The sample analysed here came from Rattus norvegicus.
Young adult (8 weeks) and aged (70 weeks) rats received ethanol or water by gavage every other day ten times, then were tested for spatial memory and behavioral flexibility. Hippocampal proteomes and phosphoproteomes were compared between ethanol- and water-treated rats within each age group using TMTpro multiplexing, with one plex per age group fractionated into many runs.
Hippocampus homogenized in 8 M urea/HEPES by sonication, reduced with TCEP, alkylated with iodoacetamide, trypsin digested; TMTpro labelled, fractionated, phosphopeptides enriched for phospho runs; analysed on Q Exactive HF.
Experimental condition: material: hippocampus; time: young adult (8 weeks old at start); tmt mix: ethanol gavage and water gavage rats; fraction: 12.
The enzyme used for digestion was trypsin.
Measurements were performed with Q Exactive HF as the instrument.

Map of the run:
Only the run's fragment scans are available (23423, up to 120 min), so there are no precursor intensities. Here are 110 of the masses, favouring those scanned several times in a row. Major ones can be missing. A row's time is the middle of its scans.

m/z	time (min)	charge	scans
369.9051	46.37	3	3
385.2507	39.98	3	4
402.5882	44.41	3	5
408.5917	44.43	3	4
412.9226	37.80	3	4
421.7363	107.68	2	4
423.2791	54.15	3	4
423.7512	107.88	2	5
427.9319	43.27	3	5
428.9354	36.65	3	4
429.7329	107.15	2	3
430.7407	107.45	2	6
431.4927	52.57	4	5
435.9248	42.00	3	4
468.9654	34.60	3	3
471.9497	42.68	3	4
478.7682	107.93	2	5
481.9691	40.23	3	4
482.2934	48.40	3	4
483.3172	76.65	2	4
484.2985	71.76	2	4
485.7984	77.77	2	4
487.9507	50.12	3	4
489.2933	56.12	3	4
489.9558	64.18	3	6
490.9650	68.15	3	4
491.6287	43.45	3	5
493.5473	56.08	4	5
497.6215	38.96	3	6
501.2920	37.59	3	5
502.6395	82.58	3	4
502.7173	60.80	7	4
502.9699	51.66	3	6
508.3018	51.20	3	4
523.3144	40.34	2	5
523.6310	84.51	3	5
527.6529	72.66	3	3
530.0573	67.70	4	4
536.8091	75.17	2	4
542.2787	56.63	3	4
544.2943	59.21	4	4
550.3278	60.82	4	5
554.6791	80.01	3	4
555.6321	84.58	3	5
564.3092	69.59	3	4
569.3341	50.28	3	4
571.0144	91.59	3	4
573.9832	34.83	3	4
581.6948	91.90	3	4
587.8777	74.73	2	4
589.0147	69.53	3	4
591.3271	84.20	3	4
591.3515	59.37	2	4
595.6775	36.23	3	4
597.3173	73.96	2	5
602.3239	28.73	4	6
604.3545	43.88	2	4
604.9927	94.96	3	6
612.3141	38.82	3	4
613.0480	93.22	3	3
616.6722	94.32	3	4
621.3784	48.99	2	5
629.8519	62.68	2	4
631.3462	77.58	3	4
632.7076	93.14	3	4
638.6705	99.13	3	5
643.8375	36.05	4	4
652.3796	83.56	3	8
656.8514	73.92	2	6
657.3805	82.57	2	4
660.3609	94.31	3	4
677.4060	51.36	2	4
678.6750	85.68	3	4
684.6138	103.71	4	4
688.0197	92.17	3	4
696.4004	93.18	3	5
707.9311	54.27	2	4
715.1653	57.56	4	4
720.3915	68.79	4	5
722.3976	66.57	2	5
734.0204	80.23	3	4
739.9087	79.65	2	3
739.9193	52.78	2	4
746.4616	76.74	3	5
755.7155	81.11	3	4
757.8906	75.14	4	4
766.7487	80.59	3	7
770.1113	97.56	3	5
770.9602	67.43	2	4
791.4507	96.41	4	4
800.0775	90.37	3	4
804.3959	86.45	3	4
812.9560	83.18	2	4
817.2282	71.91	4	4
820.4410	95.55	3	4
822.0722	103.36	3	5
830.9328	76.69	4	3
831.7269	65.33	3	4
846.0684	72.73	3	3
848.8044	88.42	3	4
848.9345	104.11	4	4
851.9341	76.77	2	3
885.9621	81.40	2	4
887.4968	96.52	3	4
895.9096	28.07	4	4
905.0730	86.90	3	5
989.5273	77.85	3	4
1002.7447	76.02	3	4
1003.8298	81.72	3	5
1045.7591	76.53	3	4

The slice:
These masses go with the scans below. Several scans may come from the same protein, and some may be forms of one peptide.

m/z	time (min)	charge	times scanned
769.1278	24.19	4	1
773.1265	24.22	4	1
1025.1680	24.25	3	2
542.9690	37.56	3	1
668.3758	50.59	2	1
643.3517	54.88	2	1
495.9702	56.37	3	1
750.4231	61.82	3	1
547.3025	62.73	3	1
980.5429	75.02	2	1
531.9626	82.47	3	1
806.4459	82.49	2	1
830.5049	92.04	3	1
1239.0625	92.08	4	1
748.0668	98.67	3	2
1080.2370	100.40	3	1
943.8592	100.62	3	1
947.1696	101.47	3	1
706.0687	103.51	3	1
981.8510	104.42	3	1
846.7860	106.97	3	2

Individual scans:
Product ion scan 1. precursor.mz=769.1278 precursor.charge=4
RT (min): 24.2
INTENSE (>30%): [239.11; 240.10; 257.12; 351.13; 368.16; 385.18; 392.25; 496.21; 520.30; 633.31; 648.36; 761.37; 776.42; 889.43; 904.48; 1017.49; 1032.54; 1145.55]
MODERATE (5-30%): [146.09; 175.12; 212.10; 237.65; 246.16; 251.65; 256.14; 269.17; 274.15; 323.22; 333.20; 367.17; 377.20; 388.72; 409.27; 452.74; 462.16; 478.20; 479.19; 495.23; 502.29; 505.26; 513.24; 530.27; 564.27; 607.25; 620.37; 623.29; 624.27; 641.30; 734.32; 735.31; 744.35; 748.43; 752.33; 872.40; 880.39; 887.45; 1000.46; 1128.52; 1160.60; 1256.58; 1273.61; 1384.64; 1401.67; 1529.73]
ID: (tmtpro)-SQQQQQQQQQQQQQQQQQQMAR
P(correct): 99%
Protein: Nuclear receptor co-repressor 2 (Ncor2, A0A0G2JU91)
What each peak is: y1 at 175.12, y2 at 246.16, y3 at 377.20, y4 at 505.26, y5 at 633.31, y6 at 761.37, y7 at 889.43, y8 at 1017.49, y9 at 1145.55, y10 at 1273.61, y11 at 1401.67, y12 at 1529.73, b1 at 392.25, b2 at 520.30, b3 at 648.36, b4 at 776.42, b5 at 904.48, b6 at 1032.54, b7 at 1160.60, y6-NH3 at 744.35, y7-NH3 at 872.40, y8-NH3 at 1000.46, y9-NH3 at 1128.52, y10-NH3 at 1256.58, y11-NH3 at 1384.64, b2-H2O at 502.29, b5-NH3 at 887.45, a3 at 620.37, a4 at 748.43, internal QQ at 257.12, internal QQQ at 385.18, internal QQQQ at 513.24

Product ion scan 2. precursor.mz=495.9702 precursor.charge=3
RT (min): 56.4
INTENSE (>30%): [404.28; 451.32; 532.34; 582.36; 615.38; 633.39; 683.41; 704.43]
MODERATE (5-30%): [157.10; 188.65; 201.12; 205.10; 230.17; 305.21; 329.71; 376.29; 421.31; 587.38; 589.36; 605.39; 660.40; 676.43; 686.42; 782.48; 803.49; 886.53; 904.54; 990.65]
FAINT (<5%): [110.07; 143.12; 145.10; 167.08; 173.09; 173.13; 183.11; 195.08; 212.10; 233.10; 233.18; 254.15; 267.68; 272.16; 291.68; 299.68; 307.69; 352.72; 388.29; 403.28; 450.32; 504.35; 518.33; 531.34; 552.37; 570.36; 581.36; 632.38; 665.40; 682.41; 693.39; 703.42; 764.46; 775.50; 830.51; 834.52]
ID: (tmtpro)-VQTAVTMK(tmtpro)
P(correct): 99%
Protein: Charged multivesicular body protein 1A (Chmp1a, A0A8I6GLB8)
What each peak is: y1 at 451.32, y2 at 582.36, y2++ at 291.68, y3 at 683.41, y4 at 782.48, b1 at 404.28, b2 at 532.34, b3 at 633.39, b4 at 704.43, b5 at 803.49, b6 at 904.54, y3-H2O at 665.40, y4-H2O at 764.46, b3-H2O at 615.38, b4-H2O at 686.42, b6-H2O at 886.53, a1 at 376.29, a2 at 504.35, a3 at 605.39, a4 at 676.43, a5 at 775.50, internal TA-CO at 145.10, internal TA at 173.09, internal VT-CO at 173.13, internal VT-H2O at 183.11, internal VT at 201.12, internal TM-CO at 205.10, internal TM at 233.10, internal TAV-H2O at 254.15, internal TAV at 272.16, intact tag at 305.21

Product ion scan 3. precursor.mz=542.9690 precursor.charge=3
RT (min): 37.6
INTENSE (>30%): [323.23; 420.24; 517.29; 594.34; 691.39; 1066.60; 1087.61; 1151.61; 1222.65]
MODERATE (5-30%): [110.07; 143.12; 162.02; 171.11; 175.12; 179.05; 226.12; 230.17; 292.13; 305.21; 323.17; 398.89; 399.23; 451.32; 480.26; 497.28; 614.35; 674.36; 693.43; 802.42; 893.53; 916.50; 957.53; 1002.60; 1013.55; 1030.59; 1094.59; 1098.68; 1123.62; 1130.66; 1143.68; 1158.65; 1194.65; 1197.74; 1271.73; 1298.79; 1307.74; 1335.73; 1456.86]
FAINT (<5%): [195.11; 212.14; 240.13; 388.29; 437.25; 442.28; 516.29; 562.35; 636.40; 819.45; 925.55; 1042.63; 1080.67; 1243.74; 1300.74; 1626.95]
ID: (tmtpro)-DPPPPQPPPPQR
P(correct): 99%
Protein: Multivesicular body subunit 12B (Mvb12b, A0A8I6ABB8)
What each peak is: y1 at 175.12, y4 at 497.28, y5 at 594.34, y6 at 691.39, y7 at 819.45, y8 at 916.50, y9 at 1013.55, b1 at 420.24, b2 at 517.29, b3 at 614.35, y4-NH3 at 480.26, y6-NH3 at 674.36, y7-NH3 at 802.42, internal PPQ at 323.17, intact tag at 305.21

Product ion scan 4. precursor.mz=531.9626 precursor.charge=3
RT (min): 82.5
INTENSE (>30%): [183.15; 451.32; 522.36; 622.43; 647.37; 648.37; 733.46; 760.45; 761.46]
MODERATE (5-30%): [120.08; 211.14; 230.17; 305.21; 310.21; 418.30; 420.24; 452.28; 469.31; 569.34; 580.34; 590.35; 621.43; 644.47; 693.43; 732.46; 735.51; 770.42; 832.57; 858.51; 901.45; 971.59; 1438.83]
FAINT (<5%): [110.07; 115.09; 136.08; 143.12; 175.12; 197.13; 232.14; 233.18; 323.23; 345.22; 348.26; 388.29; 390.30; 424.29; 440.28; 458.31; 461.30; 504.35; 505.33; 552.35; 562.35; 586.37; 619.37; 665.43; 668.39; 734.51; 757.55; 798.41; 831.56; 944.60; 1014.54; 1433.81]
ID: (tmtpro)-FQIMS(-h2o)DQIIGR
P(correct): 20%
Other candidates: (tmtpro)-FQIMSD(-h2o)QIIGR (confidence 15%)
Protein: Heat shock factor-binding protein 1 (Hsbp1, Q8K3X8), if the peptide is right
What each peak is, taking the likeliest candidate: y1 at 175.12, y2 at 232.14, y3 at 345.22, y4 at 458.31, y5 at 586.37, y7 at 770.42, y8 at 901.45, y9 at 1014.54, b1 at 452.28, b2 at 580.34, b3 at 693.43, y5-NH3 at 569.34, a1 at 424.29, a2 at 552.35, a3 at 665.43, immonium F at 120.08, intact tag at 305.21

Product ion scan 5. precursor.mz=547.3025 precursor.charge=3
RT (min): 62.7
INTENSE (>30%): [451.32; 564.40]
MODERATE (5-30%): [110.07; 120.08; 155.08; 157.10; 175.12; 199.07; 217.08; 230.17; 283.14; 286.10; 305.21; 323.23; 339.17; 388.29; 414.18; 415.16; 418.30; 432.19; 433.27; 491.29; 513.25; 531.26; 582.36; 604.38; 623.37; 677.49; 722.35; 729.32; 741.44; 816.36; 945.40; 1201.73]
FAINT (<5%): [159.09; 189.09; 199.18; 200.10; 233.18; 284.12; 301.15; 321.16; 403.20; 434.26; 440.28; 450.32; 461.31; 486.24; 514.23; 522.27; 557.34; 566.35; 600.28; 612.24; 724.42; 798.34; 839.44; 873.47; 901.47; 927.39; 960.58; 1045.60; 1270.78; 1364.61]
ID: QATMVSESEILK(tmtpro)
P(correct): 99%
Protein: Constitutive coactivator of peroxisome proliferator-activated receptor gamma (Fam120b, A0A0G2K8J8)
What each peak is: y1 at 451.32, y2 at 564.40, y3 at 677.49, b2 at 200.10, b3 at 301.15, b4 at 432.19, b5 at 531.26, b3-H2O at 283.14, b3-NH3 at 284.12, b4-H2O at 414.18, b4-NH3 at 415.16, b5-H2O at 513.25, b5-NH3 at 514.23, b6-H2O at 600.28, b7-H2O at 729.32, b8-H2O at 816.36, b9-H2O at 945.40, internal SE-CO at 189.09, internal SE-H2O at 199.07, internal SE at 217.08, internal ATMV at 403.20, intact tag at 305.21

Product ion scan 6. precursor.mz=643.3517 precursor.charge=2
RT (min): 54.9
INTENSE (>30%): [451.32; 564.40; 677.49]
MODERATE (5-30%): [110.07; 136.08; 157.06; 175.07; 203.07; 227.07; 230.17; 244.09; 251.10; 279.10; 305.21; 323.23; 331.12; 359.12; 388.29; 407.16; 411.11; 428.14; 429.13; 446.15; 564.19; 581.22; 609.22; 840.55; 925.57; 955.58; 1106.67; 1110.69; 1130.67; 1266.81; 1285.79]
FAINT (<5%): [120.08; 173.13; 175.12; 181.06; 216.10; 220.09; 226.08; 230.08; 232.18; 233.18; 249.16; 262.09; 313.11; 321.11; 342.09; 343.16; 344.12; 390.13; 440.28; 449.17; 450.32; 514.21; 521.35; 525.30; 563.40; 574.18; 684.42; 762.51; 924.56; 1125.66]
ID: SDQDYILK(tmtpro)
P(correct): 99%
Protein: Proliferation-associated protein 2G4 (Pa2g4, Q6AYD3)
What each peak is: y1 at 451.32, y2 at 564.40, y3 at 677.49, y4 at 840.55, y5 at 955.58, b2 at 203.07, b3 at 331.12, b4 at 446.15, b5 at 609.22, b3-H2O at 313.11, b4-H2O at 428.14, b4-NH3 at 429.13, a2 at 175.07, a5 at 581.22, internal DQ-CO at 216.10, internal DQ at 244.09, internal DY-CO at 251.10, internal DY at 279.10, internal DQD at 359.12, internal QDY at 407.16, immonium Y at 136.08, intact tag at 305.21

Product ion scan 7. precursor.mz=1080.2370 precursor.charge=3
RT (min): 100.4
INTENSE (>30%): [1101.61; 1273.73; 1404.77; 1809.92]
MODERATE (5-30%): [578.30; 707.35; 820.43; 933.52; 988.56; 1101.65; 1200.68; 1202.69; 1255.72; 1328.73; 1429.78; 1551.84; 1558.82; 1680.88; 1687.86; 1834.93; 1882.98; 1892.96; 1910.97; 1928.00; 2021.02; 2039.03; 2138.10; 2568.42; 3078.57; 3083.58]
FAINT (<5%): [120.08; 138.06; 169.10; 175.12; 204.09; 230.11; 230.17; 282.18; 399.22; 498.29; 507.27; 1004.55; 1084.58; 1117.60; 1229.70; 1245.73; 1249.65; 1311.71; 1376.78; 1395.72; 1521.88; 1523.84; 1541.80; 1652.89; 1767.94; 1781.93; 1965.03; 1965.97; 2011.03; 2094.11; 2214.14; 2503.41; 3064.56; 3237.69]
ID: (tmtpro)-QEQ(deam)LSPRGQAGPPESLGVPTAQETSVLR at M+1
P(correct): 20%
Other candidates: (tmtpro)-QEQLSPRGQAGPPESLGVPTAQETSVLR at M+2 (confidence 20%); (tmtpro)-QEQLSPRGQ(deam)AGPPESLGVPTAQETSVLR at M+1 (confidence 10%); (tmtpro)-Q(deam)EQLSPRGQAGPPESLGVPTAQETSVLR at M+1 (confidence 10%)
Protein: Nuclear receptor co-repressor 2 (Ncor2, A0A0G2JU91), if the peptide is right
What each peak is, taking the likeliest candidate: y1 at 175.12, y9 at 1004.55, y10 at 1101.61, y11 at 1200.68, y21 at 2094.11, b19++ at 1117.60, y10-NH3 at 1084.58, b9-H2O at 1311.71

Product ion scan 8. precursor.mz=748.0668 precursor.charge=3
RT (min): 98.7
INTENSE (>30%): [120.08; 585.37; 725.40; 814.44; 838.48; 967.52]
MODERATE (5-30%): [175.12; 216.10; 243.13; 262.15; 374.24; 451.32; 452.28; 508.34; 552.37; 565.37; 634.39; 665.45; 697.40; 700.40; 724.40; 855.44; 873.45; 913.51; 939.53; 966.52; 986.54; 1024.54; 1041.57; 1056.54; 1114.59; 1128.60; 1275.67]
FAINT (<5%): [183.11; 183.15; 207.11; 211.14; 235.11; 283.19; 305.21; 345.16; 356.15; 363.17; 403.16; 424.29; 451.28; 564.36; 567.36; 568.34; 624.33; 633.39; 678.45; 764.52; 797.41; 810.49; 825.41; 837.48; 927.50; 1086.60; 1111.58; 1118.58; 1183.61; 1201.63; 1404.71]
ID: (tmtpro)-FLC(cam)LEFSQVNDPLISR
P(correct): 99%
Protein: 2-methoxy-6-polyprenyl-1,4-benzoquinol methylase, mitochondrial (Coq5, Q4G064)
What each peak is: y1 at 175.12, y2 at 262.15, y5 at 585.37, y6 at 700.40, y7 at 814.44, y8 at 913.51, y9 at 1041.57, y10 at 1128.60, y11 at 1275.67, y12 at 1404.71, b1 at 452.28, b2 at 565.37, b3 at 725.40, b4 at 838.48, b5 at 967.52, b6 at 1114.59, b7 at 1201.63, y5-H2O at 567.36, y5-NH3 at 568.34, y7-NH3 at 797.41, y9-NH3 at 1024.54, y10-NH3 at 1111.58, b7-H2O at 1183.61, a1 at 424.29, a3 at 697.40, a4 at 810.49, a5 at 939.53, a6 at 1086.60, internal PL-CO at 183.15, internal FS-CO at 207.11, internal PL at 211.14, internal SQ at 216.10, internal FS at 235.11, internal LE at 243.13, internal FSQ-H2O at 345.16, internal FSQ at 363.17, internal C(cam)LE at 403.16, immonium F at 120.08, intact tag at 305.21

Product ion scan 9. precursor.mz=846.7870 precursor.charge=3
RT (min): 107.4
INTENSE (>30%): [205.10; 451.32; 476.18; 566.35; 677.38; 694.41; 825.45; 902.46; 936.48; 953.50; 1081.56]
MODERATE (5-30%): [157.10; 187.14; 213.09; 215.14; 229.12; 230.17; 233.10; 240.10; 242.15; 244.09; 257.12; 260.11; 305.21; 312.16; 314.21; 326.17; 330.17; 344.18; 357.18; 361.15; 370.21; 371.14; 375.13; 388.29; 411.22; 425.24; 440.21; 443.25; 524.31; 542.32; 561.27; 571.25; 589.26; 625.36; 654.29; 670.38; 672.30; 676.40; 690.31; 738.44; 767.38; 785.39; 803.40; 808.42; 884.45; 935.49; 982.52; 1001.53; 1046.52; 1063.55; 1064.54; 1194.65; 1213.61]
ID: TMQDITLVVETLLQQMQDK(tmtpro)
P(correct): 99%
Protein: Heat shock factor-binding protein 1 (Hsbp1, Q8K3X8)
What each peak is: y1 at 451.32, y2 at 566.35, y3 at 694.41, y4 at 825.45, y5 at 953.50, y6 at 1081.56, y7 at 1194.65, b2 at 233.10, b3 at 361.15, b4 at 476.18, b5 at 589.26, b6 at 690.31, b7 at 803.40, b8 at 902.46, b9 at 1001.53, y3-H2O at 676.40, y3-NH3 at 677.38, y4-NH3 at 808.42, y5-H2O at 935.49, y5-NH3 at 936.48, y6-H2O at 1063.55, y6-NH3 at 1064.54, b5-H2O at 571.25, b6-H2O at 672.30, b7-H2O at 785.39, b8-H2O at 884.45, b11-H2O at 1213.61, a2 at 205.10, a5 at 561.27, internal IT-CO at 187.14, internal IT at 215.14, internal DI at 229.12, internal LQ at 242.15, internal QD at 244.09, internal QQ at 257.12, internal MQ at 260.11, internal DIT-H2O at 312.16, internal TLV at 314.21, internal ETL-H2O at 326.17, internal DIT at 330.17, internal ETL at 344.18, internal QDI at 357.18, internal LQQ at 370.21, internal MQD at 375.13, internal DITL at 443.25, intact tag at 305.21

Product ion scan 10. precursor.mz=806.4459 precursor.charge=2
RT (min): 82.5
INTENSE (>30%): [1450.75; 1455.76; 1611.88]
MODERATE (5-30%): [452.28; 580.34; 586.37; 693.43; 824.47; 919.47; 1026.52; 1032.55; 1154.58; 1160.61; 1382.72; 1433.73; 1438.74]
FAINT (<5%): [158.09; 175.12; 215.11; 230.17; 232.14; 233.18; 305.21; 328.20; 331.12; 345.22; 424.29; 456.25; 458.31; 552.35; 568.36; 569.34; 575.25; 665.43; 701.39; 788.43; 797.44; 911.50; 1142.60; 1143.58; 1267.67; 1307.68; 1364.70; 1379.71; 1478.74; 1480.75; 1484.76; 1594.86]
ID: (tmtpro)-FQIMSDQIIGR
P(correct): 99%
Protein: Heat shock factor-binding protein 1 (Hsbp1, Q8K3X8)
What each peak is: y1 at 175.12, y2 at 232.14, y3 at 345.22, y4 at 458.31, y5 at 586.37, y6 at 701.39, y7 at 788.43, y8 at 919.47, y9 at 1032.55, y10 at 1160.61, b1 at 452.28, b2 at 580.34, b3 at 693.43, b4 at 824.47, b5 at 911.50, b6 at 1026.52, b7 at 1154.58, b8 at 1267.67, y1-NH3 at 158.09, y2-NH3 at 215.11, y3-NH3 at 328.20, y5-NH3 at 569.34, y10-H2O at 1142.60, y10-NH3 at 1143.58, a1 at 424.29, a2 at 552.35, a3 at 665.43, parent-H2O++ at 797.44, parent at 1611.88, internal SDQ at 331.12, intact tag at 305.21

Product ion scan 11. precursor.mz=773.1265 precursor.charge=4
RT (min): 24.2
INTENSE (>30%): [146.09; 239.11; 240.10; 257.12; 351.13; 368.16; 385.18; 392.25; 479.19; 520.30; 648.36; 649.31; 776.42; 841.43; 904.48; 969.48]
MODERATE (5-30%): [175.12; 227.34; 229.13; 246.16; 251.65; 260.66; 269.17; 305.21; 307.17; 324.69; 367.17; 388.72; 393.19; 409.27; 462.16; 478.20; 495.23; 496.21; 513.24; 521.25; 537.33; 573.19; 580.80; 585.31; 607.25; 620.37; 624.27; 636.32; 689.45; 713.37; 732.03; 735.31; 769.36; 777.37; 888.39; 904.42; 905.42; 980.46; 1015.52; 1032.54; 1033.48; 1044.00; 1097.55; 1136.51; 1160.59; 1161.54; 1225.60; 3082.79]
Compared with scan 1, this peptide measures about 15.99 Da heavier. Recurring here: that scan's b2, b3, b4, b5, b6, b7, y1 and y2. Moved by the same mass: scan 1's y3 to 393.19, y4 to 521.25, y5 to 649.31, y6 to 777.37, y7 to 905.42.
ID: (tmtpro)-SQQQQQQQQQQQQQQQQQQM(ox)AR
P(correct): 99%
Protein: Nuclear receptor co-repressor 2 (Ncor2, A0A0G2JU91)
What each peak is: y1 at 175.12, y2 at 246.16, y3 at 393.19, y4 at 521.25, y5 at 649.31, y6 at 777.37, y7 at 905.42, y8 at 1033.48, y9 at 1161.54, b1 at 392.25, b2 at 520.30, b3 at 648.36, b4 at 776.42, b5 at 904.48, b6 at 1032.54, b7 at 1160.59, y2-NH3 at 229.13, y5-CH4SO at 585.31, y6-CH4SO at 713.37, y7-CH4SO at 841.43, y7-NH3 at 888.39, y8-CH4SO at 969.48, y9-CH4SO at 1097.55, y10-CH4SO at 1225.60, b6-NH3 at 1015.52, a3 at 620.37, internal QQQ at 385.18, internal QQQQ at 513.24, intact tag at 305.21

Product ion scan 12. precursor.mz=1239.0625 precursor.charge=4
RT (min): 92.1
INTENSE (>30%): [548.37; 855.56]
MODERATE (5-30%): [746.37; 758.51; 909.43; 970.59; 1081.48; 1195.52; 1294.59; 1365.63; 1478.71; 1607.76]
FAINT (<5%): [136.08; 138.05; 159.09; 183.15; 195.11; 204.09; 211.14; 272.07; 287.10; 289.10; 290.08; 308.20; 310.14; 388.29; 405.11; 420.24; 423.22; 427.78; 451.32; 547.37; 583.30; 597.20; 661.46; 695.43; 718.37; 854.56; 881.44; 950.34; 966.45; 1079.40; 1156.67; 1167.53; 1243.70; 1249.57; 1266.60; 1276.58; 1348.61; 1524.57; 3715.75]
ID: (tmtpro)-DYYYGDNVALEC(cam)EDGYTLEGSSQSQC(cam)QSDASWDPPLPK(tmtpro)
P(correct): 99%
Protein: Complement component receptor 1-like protein (Cr1l, Q63135)
What each peak is: y1 at 451.32, y2 at 548.37, y3 at 661.46, y4 at 758.51, y5 at 855.56, y6 at 970.59, y7 at 1156.67, y8 at 1243.70, b1 at 420.24, b2 at 583.30, b3 at 746.37, b4 at 909.43, b5 at 966.45, b6 at 1081.48, b7 at 1195.52, b8 at 1294.59, b9 at 1365.63, b10 at 1478.71, b11 at 1607.76, b8-H2O at 1276.58, b9-NH3 at 1348.61, a3 at 718.37, a4 at 881.44, a7 at 1167.53, a8 at 1266.60, internal PL-CO at 183.15, internal PP at 195.11, internal PL at 211.14, internal EC(cam)-H2O at 272.07, internal GDN at 287.10, internal QC(cam) at 289.10, internal EC(cam) at 290.08, internal PPL at 308.20, internal DPP at 310.14, internal C(cam)ED at 405.11, internal DPPL at 423.22, immonium Y at 136.08, immonium W at 159.09

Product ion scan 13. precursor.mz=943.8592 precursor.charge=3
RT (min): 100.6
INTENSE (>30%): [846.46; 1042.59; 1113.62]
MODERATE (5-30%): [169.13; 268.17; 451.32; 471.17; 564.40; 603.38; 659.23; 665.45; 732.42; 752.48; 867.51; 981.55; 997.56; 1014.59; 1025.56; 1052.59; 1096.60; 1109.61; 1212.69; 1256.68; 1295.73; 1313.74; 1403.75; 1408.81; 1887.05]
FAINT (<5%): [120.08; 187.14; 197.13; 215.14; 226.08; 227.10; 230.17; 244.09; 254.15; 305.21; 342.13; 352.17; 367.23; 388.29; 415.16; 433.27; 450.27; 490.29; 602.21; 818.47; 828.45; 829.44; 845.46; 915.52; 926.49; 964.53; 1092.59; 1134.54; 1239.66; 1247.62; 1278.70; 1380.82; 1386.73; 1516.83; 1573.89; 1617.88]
ID: (tmtpro)-GAGLENPVAVTIFFGANDSTLK(tmtpro)
P(correct): 99%
Protein: Isoamyl acetate-hydrolyzing esterase 1 homolog (Iah1, Q711G3)
What each peak is: y1 at 451.32, y2 at 564.40, y3 at 665.45, y4 at 752.48, y5 at 867.51, y6 at 981.55, y7 at 1052.59, y8 at 1109.61, y9 at 1256.68, y10 at 1403.75, y11 at 1516.83, y12 at 1617.88, y15 at 1887.05, b2 at 433.27, b3 at 490.29, b4 at 603.38, b5 at 732.42, b6 at 846.46, b8 at 1042.59, b9 at 1113.62, b10 at 1212.69, b11 at 1313.74, b13 at 1573.89, y6-NH3 at 964.53, y8-NH3 at 1092.59, y9-NH3 at 1239.66, y10-NH3 at 1386.73, b6-H2O at 828.45, b6-NH3 at 829.44, b7-NH3 at 926.49, b8-NH3 at 1025.56, b9-NH3 at 1096.60, b11-H2O at 1295.73, b12-H2O at 1408.81, a6 at 818.47, a8 at 1014.59, internal PV-CO at 169.13, internal TI-CO at 187.14, internal PV at 197.13, internal TI at 215.14, internal EN-H2O at 226.08, internal EN at 244.09, internal PVA at 268.17, internal FFG at 352.17, internal PVAV at 367.23, immonium F at 120.08, intact tag at 305.21

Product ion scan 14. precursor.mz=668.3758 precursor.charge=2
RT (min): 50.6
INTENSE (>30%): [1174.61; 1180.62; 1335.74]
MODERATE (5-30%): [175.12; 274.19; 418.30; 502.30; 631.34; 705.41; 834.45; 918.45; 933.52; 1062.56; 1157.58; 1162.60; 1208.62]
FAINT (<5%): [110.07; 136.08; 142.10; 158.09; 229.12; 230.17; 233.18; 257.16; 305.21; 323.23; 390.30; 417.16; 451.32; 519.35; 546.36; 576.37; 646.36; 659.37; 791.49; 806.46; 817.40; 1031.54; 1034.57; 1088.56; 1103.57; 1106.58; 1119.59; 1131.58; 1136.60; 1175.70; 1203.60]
ID: (tmtpro)-ITGEEVEVR
P(correct): 99%
Protein: Fibroblast growth factor receptor 1 (Fgfr1, Q04589)
What each peak is: y1 at 175.12, y2 at 274.19, y4 at 502.30, y5 at 631.34, y7 at 817.40, y8 at 918.45, b1 at 418.30, b2 at 519.35, b3 at 576.37, b4 at 705.41, b5 at 834.45, b6 at 933.52, b7 at 1062.56, y1-NH3 at 158.09, y2-NH3 at 257.16, a1 at 390.30, a5 at 806.46, a7 at 1034.57, parent-H2O++ at 659.37, parent at 1335.74, internal TGEE at 417.16, intact tag at 305.21

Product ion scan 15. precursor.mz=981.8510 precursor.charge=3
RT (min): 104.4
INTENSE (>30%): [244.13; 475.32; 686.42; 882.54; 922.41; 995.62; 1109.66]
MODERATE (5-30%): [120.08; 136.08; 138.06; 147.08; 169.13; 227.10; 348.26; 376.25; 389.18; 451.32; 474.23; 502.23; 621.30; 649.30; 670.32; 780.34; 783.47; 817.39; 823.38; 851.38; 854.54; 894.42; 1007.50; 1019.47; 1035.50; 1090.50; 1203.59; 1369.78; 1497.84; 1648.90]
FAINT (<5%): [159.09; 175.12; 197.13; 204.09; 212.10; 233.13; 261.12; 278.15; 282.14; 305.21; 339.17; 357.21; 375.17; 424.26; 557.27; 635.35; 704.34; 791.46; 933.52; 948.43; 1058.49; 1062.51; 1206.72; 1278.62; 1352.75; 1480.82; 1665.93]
ID: (tmtpro)-AVPNPVINPYQPAPPSGYFMAAIPQ
P(correct): 99%
Protein: Polyadenylate-binding protein 1 (Pabpc1, Q9EPH8)
What each peak is: y1 at 147.08, y2 at 244.13, y3 at 357.21, y12 at 1278.62, b1 at 376.25, b2 at 475.32, b4 at 686.42, b5 at 783.47, b6 at 882.54, b7 at 995.62, b8 at 1109.66, b9 at 1206.72, b10 at 1369.78, b11 at 1497.84, b13 at 1665.93, y2-NH3 at 227.10, b10-NH3 at 1352.75, b11-NH3 at 1480.82, b13-NH3 at 1648.90, a1 at 348.26, a6 at 854.54, internal VP-CO at 169.13, internal VP at 197.13, internal PN at 212.10, internal PY-CO at 233.13, internal PY at 261.12, internal PPS at 282.14, internal PPSG at 339.17, internal NPY at 375.17, internal PYQ at 389.18, internal NPVI at 424.26, internal PPSGY at 502.23, internal PYQPA at 557.27, internal PNPVIN at 635.35, internal PPSGYF at 649.30, immonium F at 120.08, immonium Y at 136.08, intact tag at 305.21

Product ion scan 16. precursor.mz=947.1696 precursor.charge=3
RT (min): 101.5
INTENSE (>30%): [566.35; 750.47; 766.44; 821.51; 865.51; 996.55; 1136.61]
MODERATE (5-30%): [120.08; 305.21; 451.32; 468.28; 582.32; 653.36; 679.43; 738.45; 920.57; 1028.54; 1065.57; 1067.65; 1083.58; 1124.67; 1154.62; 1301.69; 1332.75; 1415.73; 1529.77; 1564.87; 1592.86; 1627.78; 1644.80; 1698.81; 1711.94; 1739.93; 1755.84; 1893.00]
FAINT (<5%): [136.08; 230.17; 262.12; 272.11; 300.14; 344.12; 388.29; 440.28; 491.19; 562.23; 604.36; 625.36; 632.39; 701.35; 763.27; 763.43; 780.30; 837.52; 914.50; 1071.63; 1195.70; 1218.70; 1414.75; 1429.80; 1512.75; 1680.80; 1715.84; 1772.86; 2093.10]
ID: (tmtpro)-YNALVMSAFNNDAGFVAALDK(tmtpro)
P(correct): 99%
Protein: Cullin-1 (Cul1, A0A8I5Y0H0)
What each peak is: y1 at 451.32, y2 at 566.35, y3 at 679.43, y4 at 750.47, y5 at 821.51, y6 at 920.57, y7 at 1067.65, y8 at 1124.67, y9 at 1195.70, b1 at 468.28, b2 at 582.32, b3 at 653.36, b4 at 766.44, b5 at 865.51, b6 at 996.55, b7 at 1083.58, b8 at 1154.62, b9 at 1301.69, b10 at 1415.73, b11 at 1529.77, b12 at 1644.80, b13 at 1715.84, b14 at 1772.86, y17-H2O++ at 1028.54, b7-H2O at 1065.57, b8-H2O at 1136.61, b11-NH3 at 1512.75, b12-NH3 at 1627.78, b13-NH3 at 1698.81, b14-NH3 at 1755.84, a1 at 440.28, a3 at 625.36, a4 at 738.45, a5 at 837.52, internal FN at 262.12, internal NND at 344.12, internal FNND at 491.19, immonium F at 120.08, immonium Y at 136.08, intact tag at 305.21

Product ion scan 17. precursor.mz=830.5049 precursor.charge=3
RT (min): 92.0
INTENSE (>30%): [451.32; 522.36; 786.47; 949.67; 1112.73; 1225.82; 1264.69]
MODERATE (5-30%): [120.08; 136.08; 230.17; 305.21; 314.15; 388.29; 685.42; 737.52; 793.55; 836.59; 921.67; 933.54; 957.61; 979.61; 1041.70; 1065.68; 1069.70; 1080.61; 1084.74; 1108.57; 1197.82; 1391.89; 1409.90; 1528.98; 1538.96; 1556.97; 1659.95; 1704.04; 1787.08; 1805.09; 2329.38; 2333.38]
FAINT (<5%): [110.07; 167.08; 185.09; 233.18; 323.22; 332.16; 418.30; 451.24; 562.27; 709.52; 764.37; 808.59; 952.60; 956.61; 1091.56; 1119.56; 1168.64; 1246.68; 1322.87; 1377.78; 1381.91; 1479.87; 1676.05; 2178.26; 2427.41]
ID: (tmtpro)-K(tmtpro)VLYLPSFFTYAK(tmtpro)
P(correct): 99%
Protein: Mitochondrial carrier homolog 1 (Mtch1, B0BN30)
What each peak is: y1 at 451.32, y2 at 522.36, y3 at 685.42, y4 at 786.47, y5 at 933.54, y6 at 1080.61, y8 at 1264.69, y9 at 1377.78, b1 at 737.52, b2 at 836.59, b3 at 949.67, b4 at 1112.73, b5 at 1225.82, b6 at 1322.87, b7 at 1409.90, b8 at 1556.97, b9 at 1704.04, b10 at 1805.09, y8-H2O at 1246.68, b7-H2O at 1391.89, b8-H2O at 1538.96, b10-H2O at 1787.08, a1 at 709.52, a2 at 808.59, a3 at 921.67, a4 at 1084.74, a5 at 1197.82, a7 at 1381.91, a8 at 1528.98, a9 at 1676.05, internal PS-H2O at 167.08, internal PS at 185.09, internal PSF-H2O at 314.15, internal PSF at 332.16, immonium F at 120.08, immonium Y at 136.08, intact tag at 305.21

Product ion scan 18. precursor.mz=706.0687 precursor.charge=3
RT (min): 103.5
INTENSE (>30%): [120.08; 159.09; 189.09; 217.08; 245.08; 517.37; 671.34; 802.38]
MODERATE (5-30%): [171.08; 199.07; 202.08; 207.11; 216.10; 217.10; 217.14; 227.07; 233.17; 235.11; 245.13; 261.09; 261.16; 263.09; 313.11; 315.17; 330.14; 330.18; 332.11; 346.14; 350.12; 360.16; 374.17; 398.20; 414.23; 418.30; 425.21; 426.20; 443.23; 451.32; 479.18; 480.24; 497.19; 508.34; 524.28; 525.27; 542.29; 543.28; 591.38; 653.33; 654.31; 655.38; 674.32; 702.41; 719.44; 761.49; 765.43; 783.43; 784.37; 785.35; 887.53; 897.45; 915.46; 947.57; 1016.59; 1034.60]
ID: (tmtpro)-LVPFWSWLQM(ox)GK(tmtpro)
P(correct): 99%
Protein: Dolichyl-phosphate beta-glucosyltransferase (Alg5, A6JVD5)
What each peak is: y1 at 451.32, y2 at 508.34, y3 at 655.38, y4 at 783.43, b1 at 418.30, b2 at 517.37, b4 at 761.49, b5 at 947.57, b6 at 1034.60, y3-CH4SO at 591.38, y4-CH4SO at 719.44, y4-H2O at 765.43, b6-H2O at 1016.59, immonium F at 120.08, immonium W at 159.09

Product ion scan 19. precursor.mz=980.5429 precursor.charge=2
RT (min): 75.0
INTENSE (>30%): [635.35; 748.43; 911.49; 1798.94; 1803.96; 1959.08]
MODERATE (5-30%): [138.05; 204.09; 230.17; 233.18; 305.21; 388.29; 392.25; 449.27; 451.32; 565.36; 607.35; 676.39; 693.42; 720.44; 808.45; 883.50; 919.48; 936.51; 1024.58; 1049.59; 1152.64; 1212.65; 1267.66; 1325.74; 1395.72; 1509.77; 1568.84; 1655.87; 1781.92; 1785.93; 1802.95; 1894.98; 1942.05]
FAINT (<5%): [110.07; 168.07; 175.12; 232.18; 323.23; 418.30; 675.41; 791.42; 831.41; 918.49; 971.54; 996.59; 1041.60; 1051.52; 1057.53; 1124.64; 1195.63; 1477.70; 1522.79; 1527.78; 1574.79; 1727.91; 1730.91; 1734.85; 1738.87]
ID: (tmtpro)-SGWLYLQDQNK(tmtpro)
P(correct): 99%
Protein: Synaptotagmin-12 (Syt12, P97610)
What each peak is: y1 at 451.32, y2 at 565.36, y3 at 693.42, y4 at 808.45, y5 at 936.51, y6 at 1049.59, y7 at 1212.65, y8 at 1325.74, y10 at 1568.84, b1 at 392.25, b2 at 449.27, b3 at 635.35, b4 at 748.43, b5 at 911.49, b6 at 1024.58, b7 at 1152.64, b8 at 1267.66, b9 at 1395.72, b10 at 1509.77, y3-H2O at 675.41, y3-NH3 at 676.39, y4-NH3 at 791.42, y5-H2O at 918.49, y5-NH3 at 919.48, y7-NH3 at 1195.63, a3 at 607.35, a4 at 720.44, a5 at 883.50, a6 at 996.59, a7 at 1124.64, parent-H2O++ at 971.54, intact tag at 305.21

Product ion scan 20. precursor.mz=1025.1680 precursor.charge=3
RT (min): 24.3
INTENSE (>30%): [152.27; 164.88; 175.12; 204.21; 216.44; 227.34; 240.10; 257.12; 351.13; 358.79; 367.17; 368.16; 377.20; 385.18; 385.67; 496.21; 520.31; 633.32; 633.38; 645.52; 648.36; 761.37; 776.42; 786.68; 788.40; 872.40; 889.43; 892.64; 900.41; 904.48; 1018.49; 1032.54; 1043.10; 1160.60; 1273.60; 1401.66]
The same neutral mass as scan 1, at another charge and at about the same time. Recurring here: scan 1's b7, y1, y3, y5, y6, y7, y10 and y11.
ID: (tmtpro)-SQQQQQQQQQQQQQQQQQQMAR
P(correct): 99%
Protein: Nuclear receptor co-repressor 2 (Ncor2, A0A0G2JU91)
What each peak is: y1 at 175.12, y3 at 377.20, y5 at 633.32, y6 at 761.37, y7 at 889.43, y10 at 1273.60, y11 at 1401.66, b2 at 520.31, b3 at 648.36, b4 at 776.42, b5 at 904.48, b6 at 1032.54, b7 at 1160.60, y7-NH3 at 872.40, internal QQ at 257.12, internal QQQ at 385.18

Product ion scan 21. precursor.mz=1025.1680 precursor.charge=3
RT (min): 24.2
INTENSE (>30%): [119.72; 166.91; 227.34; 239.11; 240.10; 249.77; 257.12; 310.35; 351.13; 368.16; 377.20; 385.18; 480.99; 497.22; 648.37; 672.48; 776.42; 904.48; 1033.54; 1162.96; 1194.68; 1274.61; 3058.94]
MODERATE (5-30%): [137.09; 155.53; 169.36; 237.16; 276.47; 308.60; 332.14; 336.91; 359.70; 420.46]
The same precursor as scan 20 and at about the same time. The peaks in common include that scan's b3, b4, b5 and y3.
ID: (tmtpro)-SQQQQQQQQQQQQQQQQQQMAR
P(correct): 60%
Protein: Nuclear receptor co-repressor 2 (Ncor2, A0A0G2JU91), if the peptide is right
What each peak is: y3 at 377.20, b3 at 648.37, b4 at 776.42, b5 at 904.48, internal QQQ at 385.18

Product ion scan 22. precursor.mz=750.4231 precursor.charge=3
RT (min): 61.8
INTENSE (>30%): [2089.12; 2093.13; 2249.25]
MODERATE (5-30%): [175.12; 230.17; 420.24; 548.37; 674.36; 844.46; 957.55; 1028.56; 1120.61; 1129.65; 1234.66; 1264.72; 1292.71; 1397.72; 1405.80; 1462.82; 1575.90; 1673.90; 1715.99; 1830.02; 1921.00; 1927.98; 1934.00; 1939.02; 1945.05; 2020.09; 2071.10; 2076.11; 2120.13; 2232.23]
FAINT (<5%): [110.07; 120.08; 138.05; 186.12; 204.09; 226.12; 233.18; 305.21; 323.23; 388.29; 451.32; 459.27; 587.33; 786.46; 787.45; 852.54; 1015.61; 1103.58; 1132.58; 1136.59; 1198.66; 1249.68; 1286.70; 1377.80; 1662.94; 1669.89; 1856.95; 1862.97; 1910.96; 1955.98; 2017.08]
ID: (tmtpro)-DK(tmtpro)YNYIGLSQGNLR
P(correct): 99%
Protein: RAN binding protein 10 (Ranbp10, D3Z7Z5)
What each peak is: y1 at 175.12, y4 at 459.27, y5 at 587.33, y6 at 674.36, y7 at 787.45, y8 at 844.46, y9 at 957.55, y10 at 1120.61, y11 at 1234.66, y12 at 1397.72, y13 at 1830.02, b1 at 420.24, b2 at 852.54, b3 at 1015.61, b4 at 1129.65, b5 at 1292.71, b6 at 1405.80, b7 at 1462.82, b8 at 1575.90, b9 at 1662.94, y10-NH3 at 1103.58, b12-NH3 at 1945.05, a5 at 1264.72, a6 at 1377.80, parent at 2249.25, intact tag at 305.21

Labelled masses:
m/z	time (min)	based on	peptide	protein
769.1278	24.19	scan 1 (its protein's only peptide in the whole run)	(tmtpro)-SQQQQQQQQQQQQQQQQQQMAR	Ncor2 (rests on one peptide)
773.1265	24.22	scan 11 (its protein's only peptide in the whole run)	(tmtpro)-SQQQQQQQQQQQQQQQQQQM(ox)AR	Ncor2 (rests on one peptide)
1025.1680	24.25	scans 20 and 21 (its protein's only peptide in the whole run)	(tmtpro)-SQQQQQQQQQQQQQQQQQQMAR	Ncor2 (rests on one peptide)
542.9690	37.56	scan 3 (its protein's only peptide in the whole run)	(tmtpro)-DPPPPQPPPPQR	Mvb12b (rests on one peptide)
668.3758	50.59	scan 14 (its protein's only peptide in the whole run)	(tmtpro)-ITGEEVEVR	Fgfr1 (rests on one peptide)
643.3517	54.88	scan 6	SDQDYILK(tmtpro)	Pa2g4
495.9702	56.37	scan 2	(tmtpro)-VQTAVTMK(tmtpro)	Chmp1a
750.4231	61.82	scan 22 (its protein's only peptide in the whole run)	(tmtpro)-DK(tmtpro)YNYIGLSQGNLR	Ranbp10 (rests on one peptide)
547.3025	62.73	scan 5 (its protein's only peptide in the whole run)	QATMVSESEILK(tmtpro)	Fam120b (rests on one peptide)
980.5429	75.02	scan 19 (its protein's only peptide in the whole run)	(tmtpro)-SGWLYLQDQNK(tmtpro)	Syt12 (rests on one peptide)
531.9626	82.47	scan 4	(tmtpro)-FQIMS(-h2o)DQIIGR (only a guess)	Hsbp1, if the peptide is right
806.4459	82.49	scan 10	(tmtpro)-FQIMSDQIIGR	Hsbp1
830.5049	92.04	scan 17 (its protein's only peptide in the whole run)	(tmtpro)-K(tmtpro)VLYLPSFFTYAK(tmtpro)	Mtch1 (rests on one peptide)
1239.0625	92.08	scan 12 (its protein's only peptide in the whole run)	(tmtpro)-DYYYGDNVALEC(cam)EDGYTLEGSSQSQC(cam)QSDASWDPPLPK(tmtpro)	Cr1l (rests on one peptide)
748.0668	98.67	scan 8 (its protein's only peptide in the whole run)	(tmtpro)-FLC(cam)LEFSQVNDPLISR	Coq5 (rests on one peptide)
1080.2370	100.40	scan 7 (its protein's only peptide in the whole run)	(tmtpro)-QEQ(deam)LSPRGQAGPPESLGVPTAQETSVLR at M+1 (only a guess)	Ncor2, if the peptide is right (rests on one peptide)
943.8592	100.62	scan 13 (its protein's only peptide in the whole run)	(tmtpro)-GAGLENPVAVTIFFGANDSTLK(tmtpro)	Iah1 (rests on one peptide)
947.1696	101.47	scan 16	(tmtpro)-YNALVMSAFNNDAGFVAALDK(tmtpro)	Cul1
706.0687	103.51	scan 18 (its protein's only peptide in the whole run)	(tmtpro)-LVPFWSWLQM(ox)GK(tmtpro)	Alg5 (rests on one peptide)
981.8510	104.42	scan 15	(tmtpro)-AVPNPVINPYQPAPPSGYFMAAIPQ	Pabpc1
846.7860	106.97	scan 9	TMQDITLVVETLLQQMQDK(tmtpro)	Hsbp1

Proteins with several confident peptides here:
- Scans 9 and 10: 2 peptides of Heat shock factor-binding protein 1 (Hsbp1, Q8K3X8). These scans cover residues 8-37 of its 76 residues. Scan 4 may belong here too.